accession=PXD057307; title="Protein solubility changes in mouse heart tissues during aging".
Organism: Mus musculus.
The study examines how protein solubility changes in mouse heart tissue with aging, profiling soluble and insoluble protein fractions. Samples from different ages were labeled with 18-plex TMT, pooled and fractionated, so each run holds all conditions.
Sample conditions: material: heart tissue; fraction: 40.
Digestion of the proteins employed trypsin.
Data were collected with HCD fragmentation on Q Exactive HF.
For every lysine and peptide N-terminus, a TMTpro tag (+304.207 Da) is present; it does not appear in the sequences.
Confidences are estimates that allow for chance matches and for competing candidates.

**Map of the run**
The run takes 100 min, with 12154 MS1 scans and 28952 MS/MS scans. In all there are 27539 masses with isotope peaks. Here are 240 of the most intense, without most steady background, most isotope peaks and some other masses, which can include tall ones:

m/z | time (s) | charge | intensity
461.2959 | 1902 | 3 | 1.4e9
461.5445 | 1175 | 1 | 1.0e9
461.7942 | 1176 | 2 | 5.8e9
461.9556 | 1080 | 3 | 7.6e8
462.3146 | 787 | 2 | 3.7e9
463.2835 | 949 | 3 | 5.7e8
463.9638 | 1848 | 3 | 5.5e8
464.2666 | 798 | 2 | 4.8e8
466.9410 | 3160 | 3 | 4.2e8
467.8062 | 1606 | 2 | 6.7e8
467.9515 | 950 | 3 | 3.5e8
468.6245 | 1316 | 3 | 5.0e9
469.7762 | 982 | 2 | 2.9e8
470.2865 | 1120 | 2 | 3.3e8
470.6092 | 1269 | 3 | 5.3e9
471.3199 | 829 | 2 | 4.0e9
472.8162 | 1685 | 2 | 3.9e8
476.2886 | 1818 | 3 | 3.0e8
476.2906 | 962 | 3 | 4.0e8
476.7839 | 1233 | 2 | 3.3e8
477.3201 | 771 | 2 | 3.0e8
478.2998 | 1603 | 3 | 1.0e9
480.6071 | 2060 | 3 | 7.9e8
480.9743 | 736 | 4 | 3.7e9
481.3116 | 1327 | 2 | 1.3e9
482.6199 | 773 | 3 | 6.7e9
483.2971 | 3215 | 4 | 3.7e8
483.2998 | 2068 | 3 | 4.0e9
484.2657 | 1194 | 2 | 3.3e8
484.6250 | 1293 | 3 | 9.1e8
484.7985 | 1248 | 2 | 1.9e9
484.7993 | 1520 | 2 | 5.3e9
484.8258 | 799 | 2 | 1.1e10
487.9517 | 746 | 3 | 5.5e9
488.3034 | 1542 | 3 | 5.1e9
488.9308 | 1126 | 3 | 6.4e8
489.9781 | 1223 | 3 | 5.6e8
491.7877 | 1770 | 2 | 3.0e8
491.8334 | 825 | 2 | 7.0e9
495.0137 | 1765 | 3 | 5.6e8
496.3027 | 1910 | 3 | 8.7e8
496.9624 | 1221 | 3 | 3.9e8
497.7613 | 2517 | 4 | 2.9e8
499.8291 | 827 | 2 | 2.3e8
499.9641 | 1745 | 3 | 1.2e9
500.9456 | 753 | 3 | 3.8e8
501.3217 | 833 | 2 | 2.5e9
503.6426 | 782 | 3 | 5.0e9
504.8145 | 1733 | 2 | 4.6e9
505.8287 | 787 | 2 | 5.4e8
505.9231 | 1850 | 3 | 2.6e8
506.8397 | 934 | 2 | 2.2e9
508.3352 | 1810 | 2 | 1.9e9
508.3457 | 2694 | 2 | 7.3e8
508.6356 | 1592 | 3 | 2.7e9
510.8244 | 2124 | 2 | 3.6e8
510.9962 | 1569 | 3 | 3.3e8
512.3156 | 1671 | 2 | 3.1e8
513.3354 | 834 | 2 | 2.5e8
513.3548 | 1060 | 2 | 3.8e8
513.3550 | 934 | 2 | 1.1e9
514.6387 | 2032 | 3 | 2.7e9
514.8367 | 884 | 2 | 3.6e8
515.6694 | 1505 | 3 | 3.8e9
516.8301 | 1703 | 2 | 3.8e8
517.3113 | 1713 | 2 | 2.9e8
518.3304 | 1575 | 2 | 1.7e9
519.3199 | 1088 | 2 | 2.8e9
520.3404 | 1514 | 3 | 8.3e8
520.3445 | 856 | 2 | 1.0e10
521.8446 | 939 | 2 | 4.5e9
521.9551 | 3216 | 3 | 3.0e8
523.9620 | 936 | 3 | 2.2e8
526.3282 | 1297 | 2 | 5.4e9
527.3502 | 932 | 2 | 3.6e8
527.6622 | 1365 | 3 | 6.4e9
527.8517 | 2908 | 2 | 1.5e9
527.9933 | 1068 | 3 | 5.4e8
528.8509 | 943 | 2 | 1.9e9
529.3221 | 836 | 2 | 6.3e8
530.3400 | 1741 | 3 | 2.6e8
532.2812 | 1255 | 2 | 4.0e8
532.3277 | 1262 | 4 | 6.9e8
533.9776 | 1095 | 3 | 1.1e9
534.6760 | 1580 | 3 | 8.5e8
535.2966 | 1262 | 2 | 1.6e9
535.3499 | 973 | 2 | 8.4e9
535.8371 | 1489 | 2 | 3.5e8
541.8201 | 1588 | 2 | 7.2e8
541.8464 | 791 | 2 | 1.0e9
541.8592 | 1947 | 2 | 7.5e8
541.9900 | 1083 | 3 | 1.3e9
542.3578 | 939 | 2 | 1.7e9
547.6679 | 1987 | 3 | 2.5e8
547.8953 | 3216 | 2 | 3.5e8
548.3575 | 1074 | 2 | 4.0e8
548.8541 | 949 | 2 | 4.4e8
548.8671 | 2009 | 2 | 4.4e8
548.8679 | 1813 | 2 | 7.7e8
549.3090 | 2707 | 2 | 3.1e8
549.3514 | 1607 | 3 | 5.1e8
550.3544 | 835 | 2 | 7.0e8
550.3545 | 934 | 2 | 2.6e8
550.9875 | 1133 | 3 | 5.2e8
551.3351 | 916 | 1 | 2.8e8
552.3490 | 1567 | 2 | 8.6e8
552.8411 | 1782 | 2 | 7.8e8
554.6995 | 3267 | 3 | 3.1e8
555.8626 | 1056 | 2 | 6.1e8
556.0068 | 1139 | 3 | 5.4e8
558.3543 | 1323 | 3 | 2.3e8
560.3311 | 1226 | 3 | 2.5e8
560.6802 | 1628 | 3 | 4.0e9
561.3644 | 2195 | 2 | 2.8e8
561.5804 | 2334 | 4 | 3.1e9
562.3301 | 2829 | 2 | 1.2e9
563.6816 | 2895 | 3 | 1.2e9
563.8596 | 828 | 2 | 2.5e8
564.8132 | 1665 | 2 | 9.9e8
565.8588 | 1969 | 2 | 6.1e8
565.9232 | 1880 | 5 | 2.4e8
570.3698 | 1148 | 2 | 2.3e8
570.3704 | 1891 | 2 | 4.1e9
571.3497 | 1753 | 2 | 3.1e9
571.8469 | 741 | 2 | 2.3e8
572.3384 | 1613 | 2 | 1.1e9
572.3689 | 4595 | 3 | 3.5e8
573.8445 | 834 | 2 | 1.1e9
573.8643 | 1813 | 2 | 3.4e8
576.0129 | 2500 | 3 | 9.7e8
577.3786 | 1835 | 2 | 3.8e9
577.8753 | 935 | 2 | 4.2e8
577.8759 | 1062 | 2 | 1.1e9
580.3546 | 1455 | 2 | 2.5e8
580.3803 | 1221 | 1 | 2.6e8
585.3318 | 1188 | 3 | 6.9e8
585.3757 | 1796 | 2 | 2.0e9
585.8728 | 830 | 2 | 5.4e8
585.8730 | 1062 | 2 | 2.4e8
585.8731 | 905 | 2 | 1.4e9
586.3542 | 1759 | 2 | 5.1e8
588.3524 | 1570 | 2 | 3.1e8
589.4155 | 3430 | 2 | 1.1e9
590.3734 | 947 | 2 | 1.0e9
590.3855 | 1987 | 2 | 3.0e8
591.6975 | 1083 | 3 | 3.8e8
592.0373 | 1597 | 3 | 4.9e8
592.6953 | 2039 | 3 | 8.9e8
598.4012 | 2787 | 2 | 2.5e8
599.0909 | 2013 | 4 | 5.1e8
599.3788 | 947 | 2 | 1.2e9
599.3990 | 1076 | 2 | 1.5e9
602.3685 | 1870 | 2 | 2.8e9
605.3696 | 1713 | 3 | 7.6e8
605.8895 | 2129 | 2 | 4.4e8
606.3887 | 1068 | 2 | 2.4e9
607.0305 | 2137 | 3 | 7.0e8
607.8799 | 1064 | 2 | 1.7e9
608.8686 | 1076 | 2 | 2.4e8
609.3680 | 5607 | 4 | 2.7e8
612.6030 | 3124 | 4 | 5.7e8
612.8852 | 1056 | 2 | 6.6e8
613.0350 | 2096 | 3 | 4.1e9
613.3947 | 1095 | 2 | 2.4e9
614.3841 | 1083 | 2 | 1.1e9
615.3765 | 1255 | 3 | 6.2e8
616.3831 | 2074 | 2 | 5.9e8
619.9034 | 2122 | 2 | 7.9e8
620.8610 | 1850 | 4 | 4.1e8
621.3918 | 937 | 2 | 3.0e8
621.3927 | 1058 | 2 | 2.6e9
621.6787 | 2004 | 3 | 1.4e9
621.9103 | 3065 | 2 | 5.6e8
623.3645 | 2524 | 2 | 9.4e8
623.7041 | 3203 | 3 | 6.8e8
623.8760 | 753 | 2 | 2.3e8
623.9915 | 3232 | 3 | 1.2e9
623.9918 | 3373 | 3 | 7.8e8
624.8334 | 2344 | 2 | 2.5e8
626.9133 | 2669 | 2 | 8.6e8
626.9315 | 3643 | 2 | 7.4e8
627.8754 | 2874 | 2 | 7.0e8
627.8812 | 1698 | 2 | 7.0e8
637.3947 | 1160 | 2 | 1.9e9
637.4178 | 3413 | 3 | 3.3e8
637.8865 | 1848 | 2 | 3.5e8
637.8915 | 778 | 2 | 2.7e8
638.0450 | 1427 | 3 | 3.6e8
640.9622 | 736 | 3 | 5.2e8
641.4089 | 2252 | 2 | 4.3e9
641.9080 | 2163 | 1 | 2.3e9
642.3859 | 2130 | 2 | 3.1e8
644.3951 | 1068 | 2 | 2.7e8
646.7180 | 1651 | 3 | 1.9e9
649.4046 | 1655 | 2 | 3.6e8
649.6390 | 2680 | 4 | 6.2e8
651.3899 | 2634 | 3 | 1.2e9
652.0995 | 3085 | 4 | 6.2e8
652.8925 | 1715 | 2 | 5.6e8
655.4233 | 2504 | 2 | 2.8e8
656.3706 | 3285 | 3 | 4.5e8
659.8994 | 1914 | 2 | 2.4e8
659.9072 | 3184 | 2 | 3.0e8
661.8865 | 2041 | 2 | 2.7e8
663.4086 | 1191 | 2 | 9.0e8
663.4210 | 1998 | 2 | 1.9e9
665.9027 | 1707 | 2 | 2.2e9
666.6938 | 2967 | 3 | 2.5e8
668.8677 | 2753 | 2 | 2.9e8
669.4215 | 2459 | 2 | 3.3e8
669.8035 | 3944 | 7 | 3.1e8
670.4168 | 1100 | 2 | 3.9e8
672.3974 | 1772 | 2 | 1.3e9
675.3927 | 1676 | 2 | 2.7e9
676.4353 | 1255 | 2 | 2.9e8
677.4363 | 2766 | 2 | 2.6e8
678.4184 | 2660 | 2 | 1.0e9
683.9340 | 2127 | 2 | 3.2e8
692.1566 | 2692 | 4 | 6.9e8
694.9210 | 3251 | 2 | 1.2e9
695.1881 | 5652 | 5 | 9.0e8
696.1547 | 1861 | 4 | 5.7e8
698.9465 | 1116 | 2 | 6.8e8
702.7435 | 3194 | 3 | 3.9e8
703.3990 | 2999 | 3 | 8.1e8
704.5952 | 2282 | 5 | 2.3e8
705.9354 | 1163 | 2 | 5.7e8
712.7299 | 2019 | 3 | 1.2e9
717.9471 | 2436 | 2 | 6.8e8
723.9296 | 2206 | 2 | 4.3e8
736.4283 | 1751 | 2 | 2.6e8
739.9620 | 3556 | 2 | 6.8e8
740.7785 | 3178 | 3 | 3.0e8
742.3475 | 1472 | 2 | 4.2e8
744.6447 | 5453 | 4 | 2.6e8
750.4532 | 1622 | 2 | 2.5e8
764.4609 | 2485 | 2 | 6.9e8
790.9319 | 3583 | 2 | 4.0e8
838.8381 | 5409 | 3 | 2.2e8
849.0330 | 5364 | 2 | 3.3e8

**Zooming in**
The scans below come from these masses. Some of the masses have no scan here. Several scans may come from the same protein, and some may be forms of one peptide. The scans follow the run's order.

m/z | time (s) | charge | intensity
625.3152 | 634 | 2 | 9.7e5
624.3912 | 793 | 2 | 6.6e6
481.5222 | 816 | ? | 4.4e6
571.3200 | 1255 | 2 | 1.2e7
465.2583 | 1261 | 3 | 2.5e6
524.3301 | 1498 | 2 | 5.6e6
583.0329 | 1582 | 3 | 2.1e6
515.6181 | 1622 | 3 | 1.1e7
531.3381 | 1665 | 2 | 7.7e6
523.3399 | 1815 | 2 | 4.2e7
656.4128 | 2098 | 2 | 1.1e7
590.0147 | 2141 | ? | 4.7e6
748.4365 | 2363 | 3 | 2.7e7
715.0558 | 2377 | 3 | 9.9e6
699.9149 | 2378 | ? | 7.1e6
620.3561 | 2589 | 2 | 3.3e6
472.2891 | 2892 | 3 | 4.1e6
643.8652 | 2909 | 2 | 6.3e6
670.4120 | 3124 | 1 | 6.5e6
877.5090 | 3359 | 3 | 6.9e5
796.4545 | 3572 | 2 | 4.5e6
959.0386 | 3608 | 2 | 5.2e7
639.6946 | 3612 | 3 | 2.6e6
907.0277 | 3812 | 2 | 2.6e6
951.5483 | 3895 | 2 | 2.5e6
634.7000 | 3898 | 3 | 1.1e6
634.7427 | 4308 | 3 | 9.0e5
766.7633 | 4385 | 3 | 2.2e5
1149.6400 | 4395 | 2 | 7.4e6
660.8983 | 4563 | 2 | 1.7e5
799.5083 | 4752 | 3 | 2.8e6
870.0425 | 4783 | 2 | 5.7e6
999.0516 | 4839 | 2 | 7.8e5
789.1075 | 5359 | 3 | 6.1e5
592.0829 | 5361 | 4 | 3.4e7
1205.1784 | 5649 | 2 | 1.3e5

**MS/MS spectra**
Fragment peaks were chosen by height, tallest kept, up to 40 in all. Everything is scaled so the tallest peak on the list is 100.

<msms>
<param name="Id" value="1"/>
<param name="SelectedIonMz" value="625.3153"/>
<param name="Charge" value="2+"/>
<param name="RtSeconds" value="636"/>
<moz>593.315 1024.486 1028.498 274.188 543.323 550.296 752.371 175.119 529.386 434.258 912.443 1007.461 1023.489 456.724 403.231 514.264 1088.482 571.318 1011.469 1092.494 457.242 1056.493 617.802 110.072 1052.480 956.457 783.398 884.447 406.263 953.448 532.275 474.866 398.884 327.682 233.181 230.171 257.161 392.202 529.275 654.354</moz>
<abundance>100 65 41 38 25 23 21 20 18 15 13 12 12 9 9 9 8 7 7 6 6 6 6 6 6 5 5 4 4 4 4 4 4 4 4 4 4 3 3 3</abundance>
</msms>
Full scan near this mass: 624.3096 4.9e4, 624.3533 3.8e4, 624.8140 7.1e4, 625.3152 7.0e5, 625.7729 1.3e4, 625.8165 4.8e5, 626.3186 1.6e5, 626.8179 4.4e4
Rank 1: EHM[Oxidation]EEVR
ID confidence: confident
Source protein: Apolipoprotein E (Apoe, P08226)
Identified fragments:
- H immonium, 110.072
- y1, 175.119
- y2-NH3, 257.161
- y2, 274.188
- y3, 403.231
- a1, 406.263
- b1, 434.258
- y4-H2O, 514.264
- y4, 532.275
- a2, 543.323
- b2, 571.318
- prec-CH4SO^2, 593.315
- b3-CH4SO, 654.354
- y6-CH4SO, 752.371
- b4-CH4SO, 783.398
- b5-CH4SO, 912.443

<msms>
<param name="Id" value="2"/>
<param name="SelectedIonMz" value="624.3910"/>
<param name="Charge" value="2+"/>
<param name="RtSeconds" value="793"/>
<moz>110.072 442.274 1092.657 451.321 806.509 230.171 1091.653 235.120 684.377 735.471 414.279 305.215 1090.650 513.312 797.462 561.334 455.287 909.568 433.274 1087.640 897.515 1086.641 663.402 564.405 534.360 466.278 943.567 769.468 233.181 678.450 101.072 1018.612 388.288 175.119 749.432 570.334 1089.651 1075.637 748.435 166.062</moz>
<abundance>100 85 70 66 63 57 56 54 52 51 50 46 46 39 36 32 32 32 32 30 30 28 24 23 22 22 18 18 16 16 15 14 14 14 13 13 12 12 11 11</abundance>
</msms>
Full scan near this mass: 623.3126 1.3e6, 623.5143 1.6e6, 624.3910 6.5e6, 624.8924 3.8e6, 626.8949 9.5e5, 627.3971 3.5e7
Rank 1: HAGGLGK
ID confidence: possible
Alternatives: HAGGGLK, unlikely
Source protein: Epithelial discoidin domain-containing receptor 1 (Ddr1, Q03146), if the peptide is right
Identified fragments (best match):
- H immonium, 110.072
- tag ion, 305.215
- a1, 414.279
- b1, 442.274
- y1, 451.321
- b2, 513.312
- b3, 570.334
- y4, 678.450
- y5, 735.471
- a6, 769.468
- b6, 797.462
- y6, 806.509

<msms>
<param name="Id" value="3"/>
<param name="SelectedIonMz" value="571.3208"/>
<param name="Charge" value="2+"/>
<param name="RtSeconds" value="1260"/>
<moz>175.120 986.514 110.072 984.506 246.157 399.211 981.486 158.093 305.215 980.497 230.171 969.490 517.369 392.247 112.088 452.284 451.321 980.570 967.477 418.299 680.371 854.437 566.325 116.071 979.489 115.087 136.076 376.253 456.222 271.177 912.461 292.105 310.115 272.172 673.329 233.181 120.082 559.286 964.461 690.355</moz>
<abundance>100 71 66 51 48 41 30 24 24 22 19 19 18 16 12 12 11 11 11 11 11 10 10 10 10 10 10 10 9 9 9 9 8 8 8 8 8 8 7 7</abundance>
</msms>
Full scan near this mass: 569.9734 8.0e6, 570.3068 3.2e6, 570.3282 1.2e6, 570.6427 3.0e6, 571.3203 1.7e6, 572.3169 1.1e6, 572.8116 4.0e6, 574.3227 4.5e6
Rank 1: FNNSSLR
ID confidence: confident
Source protein: Protein Hook homolog 3 (Hook3, Q8BUK6)
Identified fragments:
- R-NH3 immonium, 112.088
- F immonium, 120.082
- y1-NH3, 158.093
- y1, 175.120
- y2-NH3, 271.177
- tag ion, 305.215
- b1, 452.284
- y5-NH3, 559.286
- b2, 566.325
- y6-NH3, 673.329
- b3, 680.371
- y6, 690.355
- b5, 854.437

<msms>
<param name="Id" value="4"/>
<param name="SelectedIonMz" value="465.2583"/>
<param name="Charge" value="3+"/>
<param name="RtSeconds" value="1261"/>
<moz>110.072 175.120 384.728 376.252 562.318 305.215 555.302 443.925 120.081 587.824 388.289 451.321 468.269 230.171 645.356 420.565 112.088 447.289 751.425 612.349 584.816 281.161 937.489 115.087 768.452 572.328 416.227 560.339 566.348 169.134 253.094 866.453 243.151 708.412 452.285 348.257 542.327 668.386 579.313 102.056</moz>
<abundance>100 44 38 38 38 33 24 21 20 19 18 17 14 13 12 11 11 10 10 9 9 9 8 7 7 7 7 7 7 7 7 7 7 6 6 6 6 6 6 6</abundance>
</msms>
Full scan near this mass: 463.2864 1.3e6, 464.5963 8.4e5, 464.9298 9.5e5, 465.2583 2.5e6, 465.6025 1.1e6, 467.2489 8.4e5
Rank 1: AADM[Oxidation]LSGPRR
ID confidence: confident
Source protein: Delta-1-pyrroline-5-carboxylate dehydrogenase, mitochondrial (Aldh4a1, Q8CHT0)
Identified fragments:
- R-NH3 immonium, 112.088
- y1, 175.120
- y4^2, 243.151
- tag ion, 305.215
- a1, 348.257
- b1, 376.252
- prec-CH4SO^3, 443.925
- b2, 447.289
- y4-NH3, 468.269
- y5-NH3, 555.302
- b3, 562.318
- y5, 572.328
- b4-CH4SO, 645.356
- y6-NH3, 668.386
- y7-CH4SO, 768.452

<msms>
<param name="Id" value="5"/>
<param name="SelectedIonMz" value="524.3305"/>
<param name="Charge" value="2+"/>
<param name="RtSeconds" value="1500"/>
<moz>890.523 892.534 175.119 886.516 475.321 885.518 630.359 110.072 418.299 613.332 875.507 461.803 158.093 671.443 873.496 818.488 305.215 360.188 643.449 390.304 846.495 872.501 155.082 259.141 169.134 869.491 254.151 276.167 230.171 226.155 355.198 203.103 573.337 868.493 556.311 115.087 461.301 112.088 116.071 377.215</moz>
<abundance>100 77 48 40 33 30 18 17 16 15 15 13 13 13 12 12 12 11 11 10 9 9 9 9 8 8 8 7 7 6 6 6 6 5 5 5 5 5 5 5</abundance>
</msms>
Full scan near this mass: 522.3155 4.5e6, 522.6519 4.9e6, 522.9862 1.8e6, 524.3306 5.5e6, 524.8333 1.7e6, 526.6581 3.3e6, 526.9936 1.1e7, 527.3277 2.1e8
Rank 1: LGPVTTR
ID confidence: confident
Source protein: Lymphocyte cytosolic protein 2 (Lcp2, Q60787)
Identified fragments:
- R-NH3 immonium, 112.088
- y1-NH3, 158.093
- y1, 175.119
- internal GPV, 254.151
- y2-NH3, 259.141
- y2, 276.167
- tag ion, 305.215
- internal GPVT, 355.198
- y3-NH3, 360.188
- y3, 377.215
- a1, 390.304
- b1, 418.299
- b2, 475.321
- y5-NH3, 556.311
- y5, 573.337
- y6-NH3, 613.332
- y6, 630.359
- a4, 643.449
- b4, 671.443

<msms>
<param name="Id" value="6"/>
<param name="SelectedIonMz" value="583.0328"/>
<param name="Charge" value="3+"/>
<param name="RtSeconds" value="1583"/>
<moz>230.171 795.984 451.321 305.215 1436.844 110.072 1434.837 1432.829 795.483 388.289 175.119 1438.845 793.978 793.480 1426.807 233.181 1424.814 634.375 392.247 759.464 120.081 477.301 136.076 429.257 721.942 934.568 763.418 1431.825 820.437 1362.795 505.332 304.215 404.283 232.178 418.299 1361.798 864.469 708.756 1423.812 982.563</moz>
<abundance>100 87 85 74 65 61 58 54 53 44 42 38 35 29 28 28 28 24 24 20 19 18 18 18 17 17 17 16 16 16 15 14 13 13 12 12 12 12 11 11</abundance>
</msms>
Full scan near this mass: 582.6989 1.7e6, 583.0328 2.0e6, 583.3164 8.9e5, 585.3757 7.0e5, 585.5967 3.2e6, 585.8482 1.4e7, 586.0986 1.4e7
Rank 1: SLEETKK
ID confidence: probable
Source protein: Dystonin (Dst, Q91ZU6)
Identified fragments:
- tag ion, 305.215
- b1, 392.247
- y1, 451.321
- b2, 505.332
- b3, 634.375
- b4, 763.418
- b5, 864.469

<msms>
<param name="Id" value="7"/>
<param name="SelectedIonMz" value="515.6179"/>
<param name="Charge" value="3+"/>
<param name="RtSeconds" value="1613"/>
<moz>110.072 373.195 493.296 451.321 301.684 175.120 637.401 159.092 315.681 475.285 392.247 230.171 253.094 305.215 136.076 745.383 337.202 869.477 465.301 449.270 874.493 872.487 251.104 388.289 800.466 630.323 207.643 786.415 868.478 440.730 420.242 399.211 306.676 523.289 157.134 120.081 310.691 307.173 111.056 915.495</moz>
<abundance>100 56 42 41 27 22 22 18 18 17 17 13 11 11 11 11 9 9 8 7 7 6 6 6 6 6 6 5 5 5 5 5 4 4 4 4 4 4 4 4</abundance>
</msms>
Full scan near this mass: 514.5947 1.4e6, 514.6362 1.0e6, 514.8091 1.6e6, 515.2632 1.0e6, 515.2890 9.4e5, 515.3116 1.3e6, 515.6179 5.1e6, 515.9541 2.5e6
Rank 1: STHDYWK
ID confidence: confident
Source protein: Inorganic pyrophosphatase (Ppa1, Q9D819)
Identified fragments:
- H immonium, 110.072
- Y immonium, 136.076
- W immonium, 159.092
- internal HD, 253.094
- tag ion, 305.215
- b3-H2O^2, 306.676
- y2-NH3^2, 310.691
- b3^2, 315.681
- b4^2, 373.195
- b1, 392.247
- y1, 451.321
- a2, 465.301
- b2-H2O, 475.285
- b2, 493.296
- y2, 637.401
- b4, 745.383
- y3, 800.466
- y4, 915.495

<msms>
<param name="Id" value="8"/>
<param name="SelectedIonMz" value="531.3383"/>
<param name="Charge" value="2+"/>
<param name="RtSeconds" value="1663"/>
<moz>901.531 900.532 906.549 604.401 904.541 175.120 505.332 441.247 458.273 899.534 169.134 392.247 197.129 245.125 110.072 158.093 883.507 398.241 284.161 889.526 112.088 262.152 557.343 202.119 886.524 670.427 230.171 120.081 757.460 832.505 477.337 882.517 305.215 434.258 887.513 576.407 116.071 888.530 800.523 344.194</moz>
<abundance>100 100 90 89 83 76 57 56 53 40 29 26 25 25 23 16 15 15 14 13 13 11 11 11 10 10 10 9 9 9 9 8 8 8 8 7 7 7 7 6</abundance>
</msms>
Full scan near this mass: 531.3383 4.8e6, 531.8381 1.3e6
Rank 1: SIVPVSR
ID confidence: confident
Source protein: Protein XRP2 (Rp2, Q9EPK2)
Identified fragments:
- R-NH3 immonium, 112.088
- y1-NH3, 158.093
- internal VP-CO, 169.134
- y1, 175.120
- internal VP, 197.129
- y2-NH3, 245.125
- y2, 262.152
- internal PVS, 284.161
- tag ion, 305.215
- y3-NH3, 344.194
- b1, 392.247
- y4-NH3, 441.247
- y4, 458.273
- a2, 477.337
- b2, 505.332
- y5, 557.343
- a3, 576.407
- b3, 604.401
- y6, 670.427
- b5, 800.523

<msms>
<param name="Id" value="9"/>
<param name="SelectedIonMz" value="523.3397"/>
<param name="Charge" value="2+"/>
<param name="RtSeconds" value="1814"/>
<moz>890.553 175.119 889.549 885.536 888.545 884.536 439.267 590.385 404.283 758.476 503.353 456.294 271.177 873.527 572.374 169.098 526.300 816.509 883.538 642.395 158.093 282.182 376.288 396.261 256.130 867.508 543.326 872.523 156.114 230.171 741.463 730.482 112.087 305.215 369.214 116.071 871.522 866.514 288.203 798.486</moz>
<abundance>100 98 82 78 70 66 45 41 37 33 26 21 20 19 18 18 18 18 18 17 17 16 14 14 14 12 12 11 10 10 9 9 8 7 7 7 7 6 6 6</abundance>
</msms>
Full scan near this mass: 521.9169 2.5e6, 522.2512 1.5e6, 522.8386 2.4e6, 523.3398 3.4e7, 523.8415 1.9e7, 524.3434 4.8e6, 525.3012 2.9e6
Rank 1: VVSPALR
ID confidence: confident
Source protein: Importin subunit alpha-5 (Kpna1, Q60960)
Identified fragments:
- R-NH3 immonium, 112.087
- y1-NH3, 158.093
- internal PA, 169.098
- y1, 175.119
- internal SPA, 256.130
- y2-NH3, 271.177
- internal PAL, 282.182
- y2, 288.203
- tag ion, 305.215
- internal SPAL, 369.214
- a1, 376.288
- b1, 404.283
- y4-NH3, 439.267
- y4, 456.294
- b2, 503.353
- y5-NH3, 526.300
- y5, 543.326
- b3-H2O, 572.374
- b3, 590.385
- y6, 642.395
- a5, 730.482
- b5, 758.476

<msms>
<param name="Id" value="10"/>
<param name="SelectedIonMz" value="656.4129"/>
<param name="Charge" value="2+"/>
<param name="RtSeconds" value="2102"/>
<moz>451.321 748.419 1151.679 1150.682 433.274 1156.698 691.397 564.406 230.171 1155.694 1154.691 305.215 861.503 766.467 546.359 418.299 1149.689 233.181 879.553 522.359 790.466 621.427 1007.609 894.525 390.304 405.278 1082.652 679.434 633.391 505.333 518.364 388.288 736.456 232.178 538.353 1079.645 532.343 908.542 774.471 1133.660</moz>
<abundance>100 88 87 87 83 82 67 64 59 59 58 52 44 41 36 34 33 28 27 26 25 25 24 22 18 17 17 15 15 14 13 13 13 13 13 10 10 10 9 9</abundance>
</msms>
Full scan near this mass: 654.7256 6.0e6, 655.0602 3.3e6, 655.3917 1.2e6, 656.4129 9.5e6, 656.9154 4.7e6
Rank 1: LSADVAK
ID confidence: confident
Source protein: Dystonin (Dst, Q91ZU6)
Identified fragments:
- tag ion, 305.215
- a1, 390.304
- b1, 418.299
- y1, 451.321
- b2, 505.333
- y2, 522.359
- y3, 621.427
- b4, 691.397
- y4, 736.456
- b5, 790.466
- b6, 861.503
- y6, 894.525

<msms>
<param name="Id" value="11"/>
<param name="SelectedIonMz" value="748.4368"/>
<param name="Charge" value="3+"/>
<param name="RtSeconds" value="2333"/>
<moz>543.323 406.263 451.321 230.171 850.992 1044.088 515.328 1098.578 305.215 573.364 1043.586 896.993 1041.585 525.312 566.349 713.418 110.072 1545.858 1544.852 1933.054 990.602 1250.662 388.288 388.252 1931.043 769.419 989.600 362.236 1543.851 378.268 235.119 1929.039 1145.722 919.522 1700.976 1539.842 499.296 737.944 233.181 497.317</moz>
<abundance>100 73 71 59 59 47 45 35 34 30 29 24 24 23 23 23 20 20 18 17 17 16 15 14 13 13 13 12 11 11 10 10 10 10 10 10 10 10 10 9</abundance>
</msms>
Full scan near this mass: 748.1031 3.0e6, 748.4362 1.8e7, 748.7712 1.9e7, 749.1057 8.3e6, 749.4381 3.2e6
Rank 1: THPETLDKFDK
ID confidence: confident
Source protein: Myoglobin (Mb, P04247)
Identified fragments:
- H immonium, 110.072
- internal HP, 235.119
- tag ion, 305.215
- a1, 378.268
- b1, 406.263
- y1, 451.321
- a2, 515.328
- b2-H2O, 525.312
- b2, 543.323
- y2, 566.349
- y4^2, 573.364
- y3, 713.418
- y7^2, 737.944
- b4, 769.419
- y9^2, 850.992
- b10^2, 896.993
- y10^2, 919.522
- b7, 1098.578
- y4, 1145.722
- y9, 1700.976

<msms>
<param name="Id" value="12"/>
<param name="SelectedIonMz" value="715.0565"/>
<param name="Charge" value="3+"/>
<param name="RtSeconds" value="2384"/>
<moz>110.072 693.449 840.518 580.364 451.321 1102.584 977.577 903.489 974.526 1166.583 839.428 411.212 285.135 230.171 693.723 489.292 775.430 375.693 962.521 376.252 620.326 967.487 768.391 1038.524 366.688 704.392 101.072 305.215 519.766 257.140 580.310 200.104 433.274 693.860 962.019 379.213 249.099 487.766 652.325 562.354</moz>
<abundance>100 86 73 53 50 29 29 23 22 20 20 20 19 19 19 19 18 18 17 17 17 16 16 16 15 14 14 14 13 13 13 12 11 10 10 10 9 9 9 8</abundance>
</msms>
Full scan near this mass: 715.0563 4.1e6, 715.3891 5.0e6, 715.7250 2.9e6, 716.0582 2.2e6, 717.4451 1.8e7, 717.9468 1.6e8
Rank 1: AGM[Oxidation]STAQAQHFLEK
ID confidence: confident
Source protein: Glutathione S-transferase kappa 1 (Gstk1, Q9DCM2)
Identified fragments:
- Q immonium, 101.072
- H immonium, 110.072
- internal AQ, 200.104
- internal HF-CO, 257.140
- internal HF, 285.135
- tag ion, 305.215
- b1, 376.252
- b2, 433.274
- y1, 451.321
- y5^2, 489.292
- y2-H2O, 562.354
- b3, 580.310
- y2, 580.364
- b10^2, 652.325
- y3, 693.449
- prec-CH4SO^3, 693.723
- b5-CH4SO, 704.392
- b5, 768.391
- b6-CH4SO, 775.430
- b6, 839.428
- y4, 840.518
- b7-CH4SO, 903.489
- b7, 967.487
- b8-CH4SO, 974.526
- y5, 977.577
- b8, 1038.524
- b9-CH4SO, 1102.584
- b9, 1166.583

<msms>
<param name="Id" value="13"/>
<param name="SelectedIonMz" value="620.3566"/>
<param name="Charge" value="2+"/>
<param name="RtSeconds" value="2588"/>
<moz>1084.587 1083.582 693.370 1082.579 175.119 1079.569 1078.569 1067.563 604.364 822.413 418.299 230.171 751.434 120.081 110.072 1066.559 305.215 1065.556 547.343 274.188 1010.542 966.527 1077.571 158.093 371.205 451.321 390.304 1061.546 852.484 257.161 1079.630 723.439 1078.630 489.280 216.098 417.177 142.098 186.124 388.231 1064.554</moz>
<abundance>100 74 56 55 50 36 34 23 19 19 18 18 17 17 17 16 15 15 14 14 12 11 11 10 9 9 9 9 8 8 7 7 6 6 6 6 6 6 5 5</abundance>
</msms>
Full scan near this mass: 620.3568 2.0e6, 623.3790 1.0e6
Rank 1: IEGFTNVR
ID confidence: confident
Source protein: PDZ domain-containing protein GIPC3 (Gipc3, Q8R5M0)
Identified fragments:
- F immonium, 120.081
- y1-NH3, 158.093
- y1, 175.119
- y2-NH3, 257.161
- y2, 274.188
- tag ion, 305.215
- y3-NH3, 371.205
- y3, 388.231
- a1, 390.304
- b1, 418.299
- y4, 489.280
- b2, 547.343
- b3, 604.364
- y6, 693.370
- a4, 723.439
- b4, 751.434
- y7, 822.413
- b5, 852.484
- b6, 966.527

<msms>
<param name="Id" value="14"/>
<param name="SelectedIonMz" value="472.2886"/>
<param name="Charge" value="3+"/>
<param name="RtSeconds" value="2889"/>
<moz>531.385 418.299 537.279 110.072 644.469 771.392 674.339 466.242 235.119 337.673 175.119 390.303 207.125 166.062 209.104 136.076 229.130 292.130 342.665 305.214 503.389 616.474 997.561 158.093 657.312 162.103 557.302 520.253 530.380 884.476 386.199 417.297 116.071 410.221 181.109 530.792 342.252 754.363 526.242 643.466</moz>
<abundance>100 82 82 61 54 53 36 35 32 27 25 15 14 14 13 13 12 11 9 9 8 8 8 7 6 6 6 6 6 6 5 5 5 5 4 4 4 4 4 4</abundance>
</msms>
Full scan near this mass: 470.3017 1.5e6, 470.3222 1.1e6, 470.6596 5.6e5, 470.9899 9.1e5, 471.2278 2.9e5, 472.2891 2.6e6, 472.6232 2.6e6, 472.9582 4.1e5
Rank 1: LLLPHAGYAR
ID confidence: confident
Source protein: ADAMTS-like 5 (Adamtsl5, D3Z689)
Identified fragments:
- H immonium, 110.072
- Y immonium, 136.076
- y1-NH3, 158.093
- y1, 175.119
- internal HA-CO, 181.109
- internal PH-CO, 207.125
- internal HA, 209.104
- y2-NH3, 229.130
- internal PH, 235.119
- internal AGY, 292.130
- tag ion, 305.214
- y6^2, 337.673
- y7^2, 386.199
- a1, 390.303
- b1, 418.299
- y4, 466.242
- a2, 503.389
- y5-NH3, 520.253
- internal PHAGY, 526.242
- b2, 531.385
- y5, 537.279
- a3, 616.474
- b3, 644.469
- y6-NH3, 657.312
- y6, 674.339
- y7-NH3, 754.363
- y7, 771.392
- y8, 884.476
- y9, 997.561

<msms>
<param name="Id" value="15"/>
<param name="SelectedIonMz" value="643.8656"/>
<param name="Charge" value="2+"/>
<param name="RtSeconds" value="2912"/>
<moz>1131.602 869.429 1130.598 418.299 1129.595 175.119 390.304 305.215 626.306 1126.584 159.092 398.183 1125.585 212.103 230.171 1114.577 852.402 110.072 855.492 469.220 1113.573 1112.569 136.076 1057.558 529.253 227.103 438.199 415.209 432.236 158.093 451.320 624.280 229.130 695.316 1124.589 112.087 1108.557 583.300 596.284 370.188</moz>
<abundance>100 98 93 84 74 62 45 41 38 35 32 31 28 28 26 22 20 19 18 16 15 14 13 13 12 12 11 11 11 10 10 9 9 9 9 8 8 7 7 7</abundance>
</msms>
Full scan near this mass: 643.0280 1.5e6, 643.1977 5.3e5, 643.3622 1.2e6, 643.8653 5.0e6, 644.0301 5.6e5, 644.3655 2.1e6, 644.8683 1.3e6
Rank 1: LPEPNWAR
ID confidence: probable
Source protein: Geranylgeranyl transferase type-2 subunit alpha (Rabggta, Q9JHK4)
Identified fragments:
- R-NH3 immonium, 112.087
- y1-NH3, 158.093
- W immonium, 159.092
- y1, 175.119
- internal PN, 212.103
- internal PE, 227.103
- y2-NH3, 229.130
- tag ion, 305.215
- a1, 390.304
- internal PNW, 398.183
- y3-NH3, 415.209
- b1, 418.299
- y3, 432.236
- internal PEPN, 438.199
- internal PNWA, 469.220
- y4-NH3, 529.253
- internal PEPNW, 624.280
- y5-NH3, 626.306
- internal PEPNWA, 695.316
- y7-NH3, 852.402
- b5, 855.492
- y7, 869.429

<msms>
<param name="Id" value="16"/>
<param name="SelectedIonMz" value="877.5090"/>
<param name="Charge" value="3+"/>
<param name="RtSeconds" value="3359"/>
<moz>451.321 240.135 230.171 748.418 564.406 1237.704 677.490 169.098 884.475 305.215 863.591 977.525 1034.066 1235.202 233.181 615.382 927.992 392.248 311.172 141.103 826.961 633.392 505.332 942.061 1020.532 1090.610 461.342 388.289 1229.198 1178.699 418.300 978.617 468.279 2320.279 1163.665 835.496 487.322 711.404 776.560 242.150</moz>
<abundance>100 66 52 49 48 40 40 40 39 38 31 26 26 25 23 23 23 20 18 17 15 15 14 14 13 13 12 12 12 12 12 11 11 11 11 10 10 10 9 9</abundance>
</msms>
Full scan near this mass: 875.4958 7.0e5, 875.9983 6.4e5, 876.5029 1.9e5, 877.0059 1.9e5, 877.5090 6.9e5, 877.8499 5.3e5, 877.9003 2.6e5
Rank 1: SLQDQGSKAEDSVLLK
ID confidence: probable
Source protein: Protein Hook homolog 3 (Hook3, Q8BUK6)
Identified fragments:
- internal LQ, 242.150
- tag ion, 305.215
- b1, 392.248
- y1, 451.321
- b2-H2O, 487.322
- b2, 505.332
- y2, 564.406
- b3-H2O, 615.382
- b3, 633.392
- y3, 677.490
- b4, 748.418
- y4, 776.560
- b10^2, 826.961
- y5, 863.591
- b11^2, 884.475
- b12^2, 927.992
- y12^2, 942.061
- b13^2, 977.525
- y6, 978.617
- b7, 1020.532
- b14^2, 1034.066
- b15^2, 1090.610
- y8, 1178.699

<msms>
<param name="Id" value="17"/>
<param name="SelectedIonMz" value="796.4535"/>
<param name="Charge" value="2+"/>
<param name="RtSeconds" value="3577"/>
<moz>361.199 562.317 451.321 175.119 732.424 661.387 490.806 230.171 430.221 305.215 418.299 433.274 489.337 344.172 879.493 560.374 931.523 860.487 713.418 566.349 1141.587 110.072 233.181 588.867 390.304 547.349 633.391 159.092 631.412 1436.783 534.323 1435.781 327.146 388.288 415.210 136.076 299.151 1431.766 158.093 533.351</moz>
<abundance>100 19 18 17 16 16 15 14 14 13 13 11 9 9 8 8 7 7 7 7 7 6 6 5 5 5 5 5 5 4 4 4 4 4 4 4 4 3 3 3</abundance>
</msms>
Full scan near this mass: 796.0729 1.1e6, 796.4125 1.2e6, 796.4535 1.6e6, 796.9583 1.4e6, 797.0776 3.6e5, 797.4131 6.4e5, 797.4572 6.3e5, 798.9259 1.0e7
Rank 1: QEVAFFDK
ID confidence: confident
Source protein: ATP-binding cassette sub-family B member 10, mitochondrial (Abcb10, Q9JI39)
Identified fragments:
- tag ion, 305.215
- b1, 433.274
- y1, 451.321
- a2, 534.323
- b2, 562.317
- y2, 566.349
- a3, 633.391
- b3, 661.387
- y3, 713.418
- b4, 732.424
- y4, 860.487
- b5, 879.493
- y5, 931.523
- b7, 1141.587

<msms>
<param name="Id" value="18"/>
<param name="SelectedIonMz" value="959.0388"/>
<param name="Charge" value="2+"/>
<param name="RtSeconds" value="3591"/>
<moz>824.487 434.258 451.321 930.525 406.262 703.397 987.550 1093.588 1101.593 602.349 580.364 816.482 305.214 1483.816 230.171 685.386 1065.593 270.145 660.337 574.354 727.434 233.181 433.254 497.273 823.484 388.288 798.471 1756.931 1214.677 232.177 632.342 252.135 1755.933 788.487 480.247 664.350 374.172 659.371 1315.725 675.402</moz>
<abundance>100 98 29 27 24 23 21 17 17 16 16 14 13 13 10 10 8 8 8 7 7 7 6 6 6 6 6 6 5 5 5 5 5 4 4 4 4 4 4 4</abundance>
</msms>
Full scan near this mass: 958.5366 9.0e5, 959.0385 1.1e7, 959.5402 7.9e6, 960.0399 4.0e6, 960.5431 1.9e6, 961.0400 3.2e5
Rank 1: EPATINYPFEK
ID confidence: confident
Source protein: NADH dehydrogenase [ubiquinone] iron-sulfur protein 8, mitochondrial (Ndufs8, Q8K3J1)
Identified fragments:
- internal PAT-H2O, 252.135
- internal PAT, 270.145
- tag ion, 305.214
- internal PFE, 374.172
- a1, 406.262
- b1, 434.258
- y1, 451.321
- internal PATIN, 497.273
- a3, 574.354
- y2, 580.364
- b3, 602.349
- internal PATINY, 660.337
- a4, 675.402
- b4-H2O, 685.386
- b4, 703.397
- y3, 727.434
- a5, 788.487
- b5-H2O, 798.471
- b5, 816.482
- y4, 824.487
- b6, 930.525
- y5, 987.550
- a7, 1065.593
- b7, 1093.588
- y6, 1101.593
- y7, 1214.677
- y8, 1315.725
- y10, 1483.816

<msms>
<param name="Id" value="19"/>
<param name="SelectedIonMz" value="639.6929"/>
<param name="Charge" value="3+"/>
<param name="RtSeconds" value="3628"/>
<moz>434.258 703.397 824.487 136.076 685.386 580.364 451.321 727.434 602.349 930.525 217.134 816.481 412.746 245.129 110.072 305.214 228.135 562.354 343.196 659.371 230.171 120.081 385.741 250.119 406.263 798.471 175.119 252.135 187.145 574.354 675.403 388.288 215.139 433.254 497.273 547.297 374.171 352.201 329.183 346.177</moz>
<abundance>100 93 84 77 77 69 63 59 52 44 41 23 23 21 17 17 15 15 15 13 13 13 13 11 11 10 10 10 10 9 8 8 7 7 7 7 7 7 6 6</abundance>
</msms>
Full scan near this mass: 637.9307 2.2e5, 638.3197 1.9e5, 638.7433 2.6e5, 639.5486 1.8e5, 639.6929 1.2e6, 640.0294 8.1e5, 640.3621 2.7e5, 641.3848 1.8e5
Same neutral mass as scan 18, in a different charge state. Shared peaks include that scan's b3, b4, b5, b6, y1, y2, y3 and y4.
Rank 1: EPATINYPFEK
ID confidence: confident
Source protein: NADH dehydrogenase [ubiquinone] iron-sulfur protein 8, mitochondrial (Ndufs8, Q8K3J1)
Identified fragments:
- F immonium, 120.081
- Y immonium, 136.076
- internal TI-CO, 187.145
- internal TI, 215.139
- internal PF-CO, 217.134
- internal IN, 228.135
- internal PF, 245.129
- tag ion, 305.214
- internal TIN, 329.183
- internal PFE, 374.171
- a1, 406.263
- y4^2, 412.746
- b1, 434.258
- y1, 451.321
- internal PATIN, 497.273
- y2-H2O, 562.354
- a3, 574.354
- y2, 580.364
- b3, 602.349
- a4, 675.403
- b4-H2O, 685.386
- b4, 703.397
- y3, 727.434
- b5-H2O, 798.471
- b5, 816.481
- y4, 824.487
- b6, 930.525

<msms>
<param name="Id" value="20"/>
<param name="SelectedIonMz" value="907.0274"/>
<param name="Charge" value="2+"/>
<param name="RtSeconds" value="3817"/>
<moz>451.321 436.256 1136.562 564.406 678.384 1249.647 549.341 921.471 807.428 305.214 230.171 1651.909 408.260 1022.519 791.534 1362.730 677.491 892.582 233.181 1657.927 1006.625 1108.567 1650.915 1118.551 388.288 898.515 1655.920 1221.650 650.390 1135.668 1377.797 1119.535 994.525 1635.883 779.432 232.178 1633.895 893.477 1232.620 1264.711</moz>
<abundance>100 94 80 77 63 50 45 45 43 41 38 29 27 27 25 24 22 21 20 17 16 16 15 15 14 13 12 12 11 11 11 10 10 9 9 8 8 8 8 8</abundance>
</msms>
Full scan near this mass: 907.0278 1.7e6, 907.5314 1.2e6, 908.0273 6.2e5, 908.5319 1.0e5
Rank 1: MLEENTNILK
ID confidence: confident
Source protein: Tropomodulin-3 (Tmod3, Q9JHJ0)
Identified fragments:
- tag ion, 305.214
- a1, 408.260
- b1, 436.256
- y1, 451.321
- b2, 549.341
- y2, 564.406
- a3, 650.390
- y3, 677.491
- b3, 678.384
- a4, 779.432
- y4, 791.534
- b4, 807.428
- y5, 892.582
- a5, 893.477
- prec-NH3^2, 898.515
- b5, 921.471
- a6, 994.525
- y6, 1006.625
- b6, 1022.519
- a7, 1108.567
- b7-H2O, 1118.551
- b7-NH3, 1119.535
- y7, 1135.668
- b7, 1136.562
- a8, 1221.650
- b8-NH3, 1232.620
- b8, 1249.647
- y8, 1264.711
- b9, 1362.730
- y9, 1377.797

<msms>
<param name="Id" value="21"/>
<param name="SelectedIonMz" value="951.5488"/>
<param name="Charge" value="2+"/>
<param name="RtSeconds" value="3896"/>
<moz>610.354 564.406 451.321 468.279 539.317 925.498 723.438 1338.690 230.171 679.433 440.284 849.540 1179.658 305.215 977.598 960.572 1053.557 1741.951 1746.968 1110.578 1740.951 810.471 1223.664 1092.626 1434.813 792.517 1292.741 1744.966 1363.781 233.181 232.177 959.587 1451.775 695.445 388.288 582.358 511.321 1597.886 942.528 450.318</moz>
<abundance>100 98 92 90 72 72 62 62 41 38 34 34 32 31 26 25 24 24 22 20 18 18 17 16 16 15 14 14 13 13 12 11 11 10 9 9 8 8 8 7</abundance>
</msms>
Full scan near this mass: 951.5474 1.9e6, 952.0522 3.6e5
Rank 1: YAALSDQGLDIK
ID confidence: confident
Source protein: Palladin (Palld, Q9ET54)
Identified fragments:
- tag ion, 305.215
- a1, 440.284
- y1, 451.321
- b1, 468.279
- a2, 511.321
- b2, 539.317
- y2, 564.406
- a3, 582.358
- b3, 610.354
- y3, 679.433
- a4, 695.445
- b4, 723.438
- y4, 792.517
- b5, 810.471
- y5, 849.540
- b6, 925.498
- y6-H2O, 959.587
- y6-NH3, 960.572
- y6, 977.598
- b7, 1053.557
- y7, 1092.626
- b8, 1110.578
- y8, 1179.658
- b9, 1223.664
- y9, 1292.741
- b10, 1338.690
- y10, 1363.781
- y11, 1434.813
- b11, 1451.775

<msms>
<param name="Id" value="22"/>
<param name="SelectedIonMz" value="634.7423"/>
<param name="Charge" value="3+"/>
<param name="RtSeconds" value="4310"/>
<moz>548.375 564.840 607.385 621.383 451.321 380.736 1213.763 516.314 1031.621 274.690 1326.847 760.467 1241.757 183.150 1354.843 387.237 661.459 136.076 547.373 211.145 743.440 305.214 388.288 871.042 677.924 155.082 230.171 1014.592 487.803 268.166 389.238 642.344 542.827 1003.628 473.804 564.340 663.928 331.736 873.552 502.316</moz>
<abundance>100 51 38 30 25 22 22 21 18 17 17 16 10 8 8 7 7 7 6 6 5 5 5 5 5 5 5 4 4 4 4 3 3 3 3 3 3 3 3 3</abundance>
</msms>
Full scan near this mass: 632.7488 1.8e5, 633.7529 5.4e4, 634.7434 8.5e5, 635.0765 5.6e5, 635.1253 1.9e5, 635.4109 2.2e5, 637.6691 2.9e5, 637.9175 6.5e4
Rank 1: RLADLTGPIIPK
ID confidence: confident
Source protein: Tropomodulin-1 (Tmod1, P49813)
Identified fragments:
- internal GP, 155.082
- internal PI-CO, 183.150
- internal PI, 211.145
- internal GPI, 268.166
- y2^2, 274.690
- tag ion, 305.214
- b4^2, 380.736
- y1, 451.321
- b6^2, 487.803
- b7^2, 516.314
- y2, 548.375
- b8^2, 564.840
- b9^2, 621.383
- y3, 661.459
- b10^2, 677.924
- b4-NH3, 743.440
- b4, 760.467
- b5, 873.552
- a7, 1003.628
- b7-NH3, 1014.592
- b7, 1031.621
- a9, 1213.763
- b9, 1241.757
- a10, 1326.847
- b10, 1354.843

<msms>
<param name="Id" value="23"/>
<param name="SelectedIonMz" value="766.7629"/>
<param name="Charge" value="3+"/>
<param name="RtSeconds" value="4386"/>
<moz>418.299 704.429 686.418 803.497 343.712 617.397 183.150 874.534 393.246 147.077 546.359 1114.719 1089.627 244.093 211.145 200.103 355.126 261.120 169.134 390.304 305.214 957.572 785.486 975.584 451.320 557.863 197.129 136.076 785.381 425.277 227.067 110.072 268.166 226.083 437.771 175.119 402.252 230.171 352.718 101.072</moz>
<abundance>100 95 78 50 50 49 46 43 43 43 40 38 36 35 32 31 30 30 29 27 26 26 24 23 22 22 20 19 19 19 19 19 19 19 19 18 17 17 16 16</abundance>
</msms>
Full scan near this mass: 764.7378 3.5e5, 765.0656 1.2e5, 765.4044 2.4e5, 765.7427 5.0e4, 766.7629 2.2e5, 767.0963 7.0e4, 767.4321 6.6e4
Rank 1: IQASVATNPIITPVAQENQ
ID confidence: confident
Source protein: Apolipoprotein E (Apoe, P08226)
Identified fragments:
- Q immonium, 101.072
- y1, 147.077
- internal PV-CO, 169.134
- internal PI-CO, 183.150
- internal PV, 197.129
- internal QA, 200.103
- internal PI, 211.145
- y2-NH3, 244.093
- y2, 261.120
- internal PVA, 268.166
- tag ion, 305.214
- a1, 390.304
- b1, 418.299
- internal PIIT, 425.277
- b2, 546.359
- b3, 617.397
- b4-H2O, 686.418
- b4, 704.429
- y7, 785.381
- b5-H2O, 785.486
- b5, 803.497
- b6, 874.534
- b7-H2O, 957.572
- b7, 975.584
- b8, 1089.627

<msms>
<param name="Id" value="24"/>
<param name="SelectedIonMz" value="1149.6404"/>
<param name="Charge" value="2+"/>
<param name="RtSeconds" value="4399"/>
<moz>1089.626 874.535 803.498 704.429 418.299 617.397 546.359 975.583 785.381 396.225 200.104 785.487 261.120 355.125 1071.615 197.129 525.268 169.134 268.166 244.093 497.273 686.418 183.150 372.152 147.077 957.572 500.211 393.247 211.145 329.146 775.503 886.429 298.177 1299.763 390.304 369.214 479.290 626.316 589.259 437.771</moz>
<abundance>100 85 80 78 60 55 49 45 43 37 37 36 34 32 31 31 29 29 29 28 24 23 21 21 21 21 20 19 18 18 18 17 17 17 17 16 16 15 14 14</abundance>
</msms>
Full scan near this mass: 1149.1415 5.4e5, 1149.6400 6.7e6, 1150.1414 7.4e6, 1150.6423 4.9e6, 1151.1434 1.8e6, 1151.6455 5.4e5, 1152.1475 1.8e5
Same neutral mass as scan 23, at another charge and at about the same time. The peaks in common include that scan's b4, b5, b6, b7, b8, y1, y2 and y7.
Rank 1: IQASVATNPIITPVAQENQ
ID confidence: confident
Source protein: Apolipoprotein E (Apoe, P08226)
Identified fragments:
- y1, 147.077
- internal PV-CO, 169.134
- internal PI-CO, 183.150
- internal PV, 197.129
- internal QA, 200.104
- internal PI, 211.145
- y2-NH3, 244.093
- y2, 261.120
- internal PVA, 268.166
- internal TPV, 298.177
- internal AQE, 329.146
- internal TPVA, 369.214
- y3-H2O, 372.152
- a1, 390.304
- internal PVAQ, 396.225
- b1, 418.299
- y4-H2O, 500.211
- internal PVAQE, 525.268
- b2, 546.359
- y5, 589.259
- b3, 617.397
- b4-H2O, 686.418
- b4, 704.429
- a5, 775.503
- y7, 785.381
- b5-H2O, 785.487
- b5, 803.498
- b6, 874.535
- y8, 886.429
- b7-H2O, 957.572
- b7, 975.583
- b8-H2O, 1071.615
- b8, 1089.626
- b10, 1299.763

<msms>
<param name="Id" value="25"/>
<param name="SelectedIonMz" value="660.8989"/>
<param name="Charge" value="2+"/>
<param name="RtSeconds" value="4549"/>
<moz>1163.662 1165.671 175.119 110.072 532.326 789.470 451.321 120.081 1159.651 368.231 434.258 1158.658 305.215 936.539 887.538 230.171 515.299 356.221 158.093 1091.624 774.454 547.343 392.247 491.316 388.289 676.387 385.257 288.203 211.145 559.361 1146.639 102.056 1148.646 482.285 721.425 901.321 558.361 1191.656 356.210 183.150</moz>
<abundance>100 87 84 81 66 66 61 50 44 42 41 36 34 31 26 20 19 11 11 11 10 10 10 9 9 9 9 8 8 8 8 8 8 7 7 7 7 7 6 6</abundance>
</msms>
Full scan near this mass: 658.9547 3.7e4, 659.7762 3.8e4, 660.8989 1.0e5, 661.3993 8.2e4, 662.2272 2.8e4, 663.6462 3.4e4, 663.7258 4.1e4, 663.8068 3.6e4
Rank 1: EILEFPIR
ID confidence: confident
Source protein: Dedicator of cytokinesis protein 8 (Dock8, Q8C147)
Identified fragments:
- E immonium, 102.056
- F immonium, 120.081
- y1-NH3, 158.093
- y1, 175.119
- internal PI-CO, 183.150
- internal PI, 211.145
- y2, 288.203
- tag ion, 305.215
- internal ILE, 356.221
- y3-NH3, 368.231
- y3, 385.257
- b1, 434.258
- y4-NH3, 515.299
- y4, 532.326
- b2, 547.343
- y6, 774.454
- b4, 789.470
- y7, 887.538
- b5, 936.539

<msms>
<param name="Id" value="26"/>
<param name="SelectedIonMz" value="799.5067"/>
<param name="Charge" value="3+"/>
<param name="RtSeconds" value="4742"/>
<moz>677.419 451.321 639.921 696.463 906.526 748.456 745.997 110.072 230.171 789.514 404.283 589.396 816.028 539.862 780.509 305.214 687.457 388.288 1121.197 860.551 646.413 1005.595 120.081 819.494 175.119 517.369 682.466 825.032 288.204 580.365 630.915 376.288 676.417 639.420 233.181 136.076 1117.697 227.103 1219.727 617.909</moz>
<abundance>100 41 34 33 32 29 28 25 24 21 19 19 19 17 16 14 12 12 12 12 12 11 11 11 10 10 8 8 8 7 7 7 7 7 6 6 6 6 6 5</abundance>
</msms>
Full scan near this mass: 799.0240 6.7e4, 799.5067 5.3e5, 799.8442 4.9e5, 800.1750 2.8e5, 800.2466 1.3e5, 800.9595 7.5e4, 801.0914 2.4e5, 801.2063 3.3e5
Rank 1: VLEKVTLVSAAPEK
ID confidence: confident
Source protein: Acyl-coenzyme A thioesterase 13 (Acot13, Q9CQR4)
Identified fragments:
- internal PE, 227.103
- tag ion, 305.214
- a1, 376.288
- b1, 404.283
- y1, 451.321
- b2, 517.369
- b4^2, 539.862
- y2, 580.365
- b5^2, 589.396
- b6-H2O^2, 630.915
- b6^2, 639.921
- b3, 646.413
- y3, 677.419
- b7-H2O^2, 687.457
- b7^2, 696.463
- b8^2, 745.997
- y4, 748.456
- b9-H2O^2, 780.509
- b9^2, 789.514
- b10-H2O^2, 816.028
- y5, 819.494
- b10^2, 825.032
- b11^2, 860.551
- y6, 906.526
- y7, 1005.595
- y9, 1219.727

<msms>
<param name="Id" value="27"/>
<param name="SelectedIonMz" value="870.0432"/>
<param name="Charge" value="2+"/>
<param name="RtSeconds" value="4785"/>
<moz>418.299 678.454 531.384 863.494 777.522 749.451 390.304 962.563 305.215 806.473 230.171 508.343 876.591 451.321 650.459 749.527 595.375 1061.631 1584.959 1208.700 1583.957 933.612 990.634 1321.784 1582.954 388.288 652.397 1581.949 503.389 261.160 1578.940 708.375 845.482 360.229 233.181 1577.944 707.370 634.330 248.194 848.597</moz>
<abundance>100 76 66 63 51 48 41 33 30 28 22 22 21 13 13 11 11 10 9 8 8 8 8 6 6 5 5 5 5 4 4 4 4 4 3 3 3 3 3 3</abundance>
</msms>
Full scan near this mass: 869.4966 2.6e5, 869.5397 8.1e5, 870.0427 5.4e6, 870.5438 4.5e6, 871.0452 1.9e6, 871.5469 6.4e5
Rank 1: IIFVVGGPGSGK
ID confidence: confident
Source protein: Adenylate kinase isoenzyme 1 (Ak1, Q9R0Y5)
Identified fragments:
- internal IF, 261.160
- tag ion, 305.215
- internal IFV, 360.229
- a1, 390.304
- b1, 418.299
- y1, 451.321
- a2, 503.389
- y2, 508.343
- b2, 531.384
- y3, 595.375
- a3, 650.459
- y4, 652.397
- b3, 678.454
- y5, 749.451
- a4, 749.527
- b4, 777.522
- y6, 806.473
- y7-H2O, 845.482
- a5, 848.597
- y7, 863.494
- b5, 876.591
- b6, 933.612
- y8, 962.563
- b7, 990.634
- y9, 1061.631
- y10, 1208.700
- y11, 1321.784

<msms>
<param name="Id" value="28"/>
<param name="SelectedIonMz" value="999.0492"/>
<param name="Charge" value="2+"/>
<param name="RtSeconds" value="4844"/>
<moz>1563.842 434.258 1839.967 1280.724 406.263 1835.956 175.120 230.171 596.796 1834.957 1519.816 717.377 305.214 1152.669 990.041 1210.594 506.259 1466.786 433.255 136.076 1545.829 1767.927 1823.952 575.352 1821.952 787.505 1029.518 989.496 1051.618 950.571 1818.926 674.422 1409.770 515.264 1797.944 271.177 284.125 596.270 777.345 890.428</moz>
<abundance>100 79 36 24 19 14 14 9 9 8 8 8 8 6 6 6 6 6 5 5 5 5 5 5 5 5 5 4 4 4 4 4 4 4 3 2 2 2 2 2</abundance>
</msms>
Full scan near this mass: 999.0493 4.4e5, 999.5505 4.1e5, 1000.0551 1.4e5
Rank 1: EPGEGATTYLVTSVLR
ID confidence: confident
Source protein: Ig alpha chain C region (P01878)
Identified fragments:
- Y immonium, 136.076
- y1, 175.120
- y2-NH3, 271.177
- internal PGE, 284.125
- tag ion, 305.214
- a1, 406.263
- b1, 434.258
- y5, 575.352
- y6, 674.422
- b4, 717.377
- y7, 787.505
- y8, 950.571
- prec-H2O^2, 990.041
- b8-H2O, 1029.518
- y9, 1051.618
- y10, 1152.669
- b9, 1210.594
- y12, 1280.724
- y13, 1409.770
- y14, 1466.786
- y15-H2O, 1545.829
- y15, 1563.842

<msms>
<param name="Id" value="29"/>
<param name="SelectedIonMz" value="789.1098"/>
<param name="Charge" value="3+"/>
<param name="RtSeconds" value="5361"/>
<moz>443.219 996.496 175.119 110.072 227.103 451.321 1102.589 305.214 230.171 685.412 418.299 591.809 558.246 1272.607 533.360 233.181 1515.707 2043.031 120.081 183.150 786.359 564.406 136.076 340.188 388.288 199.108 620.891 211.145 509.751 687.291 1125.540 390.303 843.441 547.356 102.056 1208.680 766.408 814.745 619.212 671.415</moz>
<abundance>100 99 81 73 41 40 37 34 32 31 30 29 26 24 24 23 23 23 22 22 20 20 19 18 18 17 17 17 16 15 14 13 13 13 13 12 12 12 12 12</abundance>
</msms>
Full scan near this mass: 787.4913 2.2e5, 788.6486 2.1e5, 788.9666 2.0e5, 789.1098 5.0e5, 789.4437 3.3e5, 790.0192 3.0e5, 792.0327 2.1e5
Rank 1: LKGWFEPIVEDMHR
ID confidence: confident
Source protein: Apolipoprotein E (Apoe, P08226)
Identified fragments:
- E immonium, 102.056
- H immonium, 110.072
- F immonium, 120.081
- y1, 175.119
- internal PI-CO, 183.150
- internal EP-CO, 199.108
- internal PI, 211.145
- internal EP, 227.103
- tag ion, 305.214
- internal EPI, 340.188
- a1, 390.303
- b1, 418.299
- y3, 443.219
- b4^2, 547.356
- y4, 558.246
- b5^2, 620.891
- b6^2, 685.412
- y5, 687.291
- y6, 786.359
- y8, 996.496
- y9, 1125.540
- y10, 1272.607
- y12, 1515.707

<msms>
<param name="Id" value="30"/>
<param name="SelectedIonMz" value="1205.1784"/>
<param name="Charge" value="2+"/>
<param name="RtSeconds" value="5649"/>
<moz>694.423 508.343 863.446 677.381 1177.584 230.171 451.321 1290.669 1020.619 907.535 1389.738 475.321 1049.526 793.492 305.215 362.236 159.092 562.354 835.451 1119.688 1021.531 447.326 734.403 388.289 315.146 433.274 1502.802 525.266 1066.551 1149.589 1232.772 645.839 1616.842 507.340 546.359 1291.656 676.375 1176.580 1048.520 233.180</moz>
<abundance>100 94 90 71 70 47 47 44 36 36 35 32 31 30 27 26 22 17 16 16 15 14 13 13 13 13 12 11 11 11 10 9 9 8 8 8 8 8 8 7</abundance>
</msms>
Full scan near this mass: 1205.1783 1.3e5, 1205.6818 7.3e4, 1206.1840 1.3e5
Rank 1: GLSDGEWQLVLNVWGK
ID confidence: confident
Source protein: Myoglobin (Mb, P04247)
Identified fragments:
- W immonium, 159.092
- tag ion, 305.215
- internal WQ, 315.146
- b1, 362.236
- a2, 447.326
- y1, 451.321
- b2, 475.321
- y2, 508.343
- b3, 562.354
- b4, 677.381
- y3, 694.423
- b5, 734.403
- y4, 793.492
- a6, 835.451
- b6, 863.446
- y5, 907.535
- y6, 1020.619
- a7, 1021.531
- b7, 1049.526
- y7, 1119.688
- a8, 1149.589
- b8, 1177.584
- y8, 1232.772
- b9, 1290.669
- b10, 1389.738

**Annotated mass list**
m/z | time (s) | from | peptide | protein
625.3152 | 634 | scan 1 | EHM[Oxidation]EEVR | Apoe
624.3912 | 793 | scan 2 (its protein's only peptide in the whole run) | HAGGLGK (uncertain) | Ddr1, if the peptide is right (rests on one peptide)
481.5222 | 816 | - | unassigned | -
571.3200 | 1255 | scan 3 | FNNSSLR | Hook3
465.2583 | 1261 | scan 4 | AADM[Oxidation]LSGPRR | Aldh4a1
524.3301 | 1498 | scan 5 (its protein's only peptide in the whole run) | LGPVTTR | Lcp2 (rests on one peptide)
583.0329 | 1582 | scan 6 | SLEETKK | Dst
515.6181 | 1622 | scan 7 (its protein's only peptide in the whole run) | STHDYWK | Ppa1 (rests on one peptide)
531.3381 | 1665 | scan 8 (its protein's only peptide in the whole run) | SIVPVSR | Rp2 (rests on one peptide)
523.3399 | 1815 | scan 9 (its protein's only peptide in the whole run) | VVSPALR | Kpna1 (rests on one peptide)
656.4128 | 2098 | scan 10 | LSADVAK | Dst
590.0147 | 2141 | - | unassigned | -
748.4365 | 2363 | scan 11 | THPETLDKFDK | Mb
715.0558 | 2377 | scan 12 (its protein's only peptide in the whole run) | AGM[Oxidation]STAQAQHFLEK | Gstk1 (rests on one peptide)
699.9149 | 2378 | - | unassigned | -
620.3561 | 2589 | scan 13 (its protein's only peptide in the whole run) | IEGFTNVR | Gipc3 (rests on one peptide)
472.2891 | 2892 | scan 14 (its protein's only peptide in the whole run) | LLLPHAGYAR | Adamtsl5 (rests on one peptide)
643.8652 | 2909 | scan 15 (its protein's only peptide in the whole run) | LPEPNWAR | Rabggta (rests on one peptide)
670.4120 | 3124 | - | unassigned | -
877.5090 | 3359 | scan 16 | SLQDQGSKAEDSVLLK | Hook3
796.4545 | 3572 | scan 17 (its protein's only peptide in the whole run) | QEVAFFDK | Abcb10 (rests on one peptide)
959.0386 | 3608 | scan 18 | EPATINYPFEK | Ndufs8
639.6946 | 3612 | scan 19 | EPATINYPFEK | Ndufs8
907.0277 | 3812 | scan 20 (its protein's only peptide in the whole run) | MLEENTNILK | Tmod3 (rests on one peptide)
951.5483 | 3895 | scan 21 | YAALSDQGLDIK | Palld
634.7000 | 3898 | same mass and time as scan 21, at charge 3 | YAALSDQGLDIK | Palld
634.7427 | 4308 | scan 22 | RLADLTGPIIPK | Tmod1
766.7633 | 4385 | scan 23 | IQASVATNPIITPVAQENQ | Apoe
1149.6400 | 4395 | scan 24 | IQASVATNPIITPVAQENQ | Apoe
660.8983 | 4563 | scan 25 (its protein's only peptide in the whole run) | EILEFPIR | Dock8 (rests on one peptide)
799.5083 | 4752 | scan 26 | VLEKVTLVSAAPEK | Acot13
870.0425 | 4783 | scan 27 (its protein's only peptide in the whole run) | IIFVVGGPGSGK | Ak1 (rests on one peptide)
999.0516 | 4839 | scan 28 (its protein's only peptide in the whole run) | EPGEGATTYLVTSVLR | Ig alpha chain C region (P01878) (rests on one peptide)
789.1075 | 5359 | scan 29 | LKGWFEPIVEDMHR | Apoe
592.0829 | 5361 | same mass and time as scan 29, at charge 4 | LKGWFEPIVEDMHR | Apoe
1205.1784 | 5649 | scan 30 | GLSDGEWQLVLNVWGK | Mb

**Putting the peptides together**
- Scans 1, 23, 24 and 29: 3 peptides of Apolipoprotein E (Apoe, P08226). These scans cover residues 244-250, 271-284 and 293-311 of its 311 residues.
- Scans 3 and 16: 2 peptides of Protein Hook homolog 3 (Hook3, Q8BUK6). These scans cover residues 530-545 and 576-582 of its 718 residues.
- Scans 6 and 10: 2 peptides of Dystonin (Dst, Q91ZU6). These scans cover residues 4341-4347 and 5528-5534 of its 7393 residues.
- Scans 11 and 30: 2 peptides of Myoglobin (Mb, P04247). These scans cover residues 2-17 and 36-46 of its 154 residues.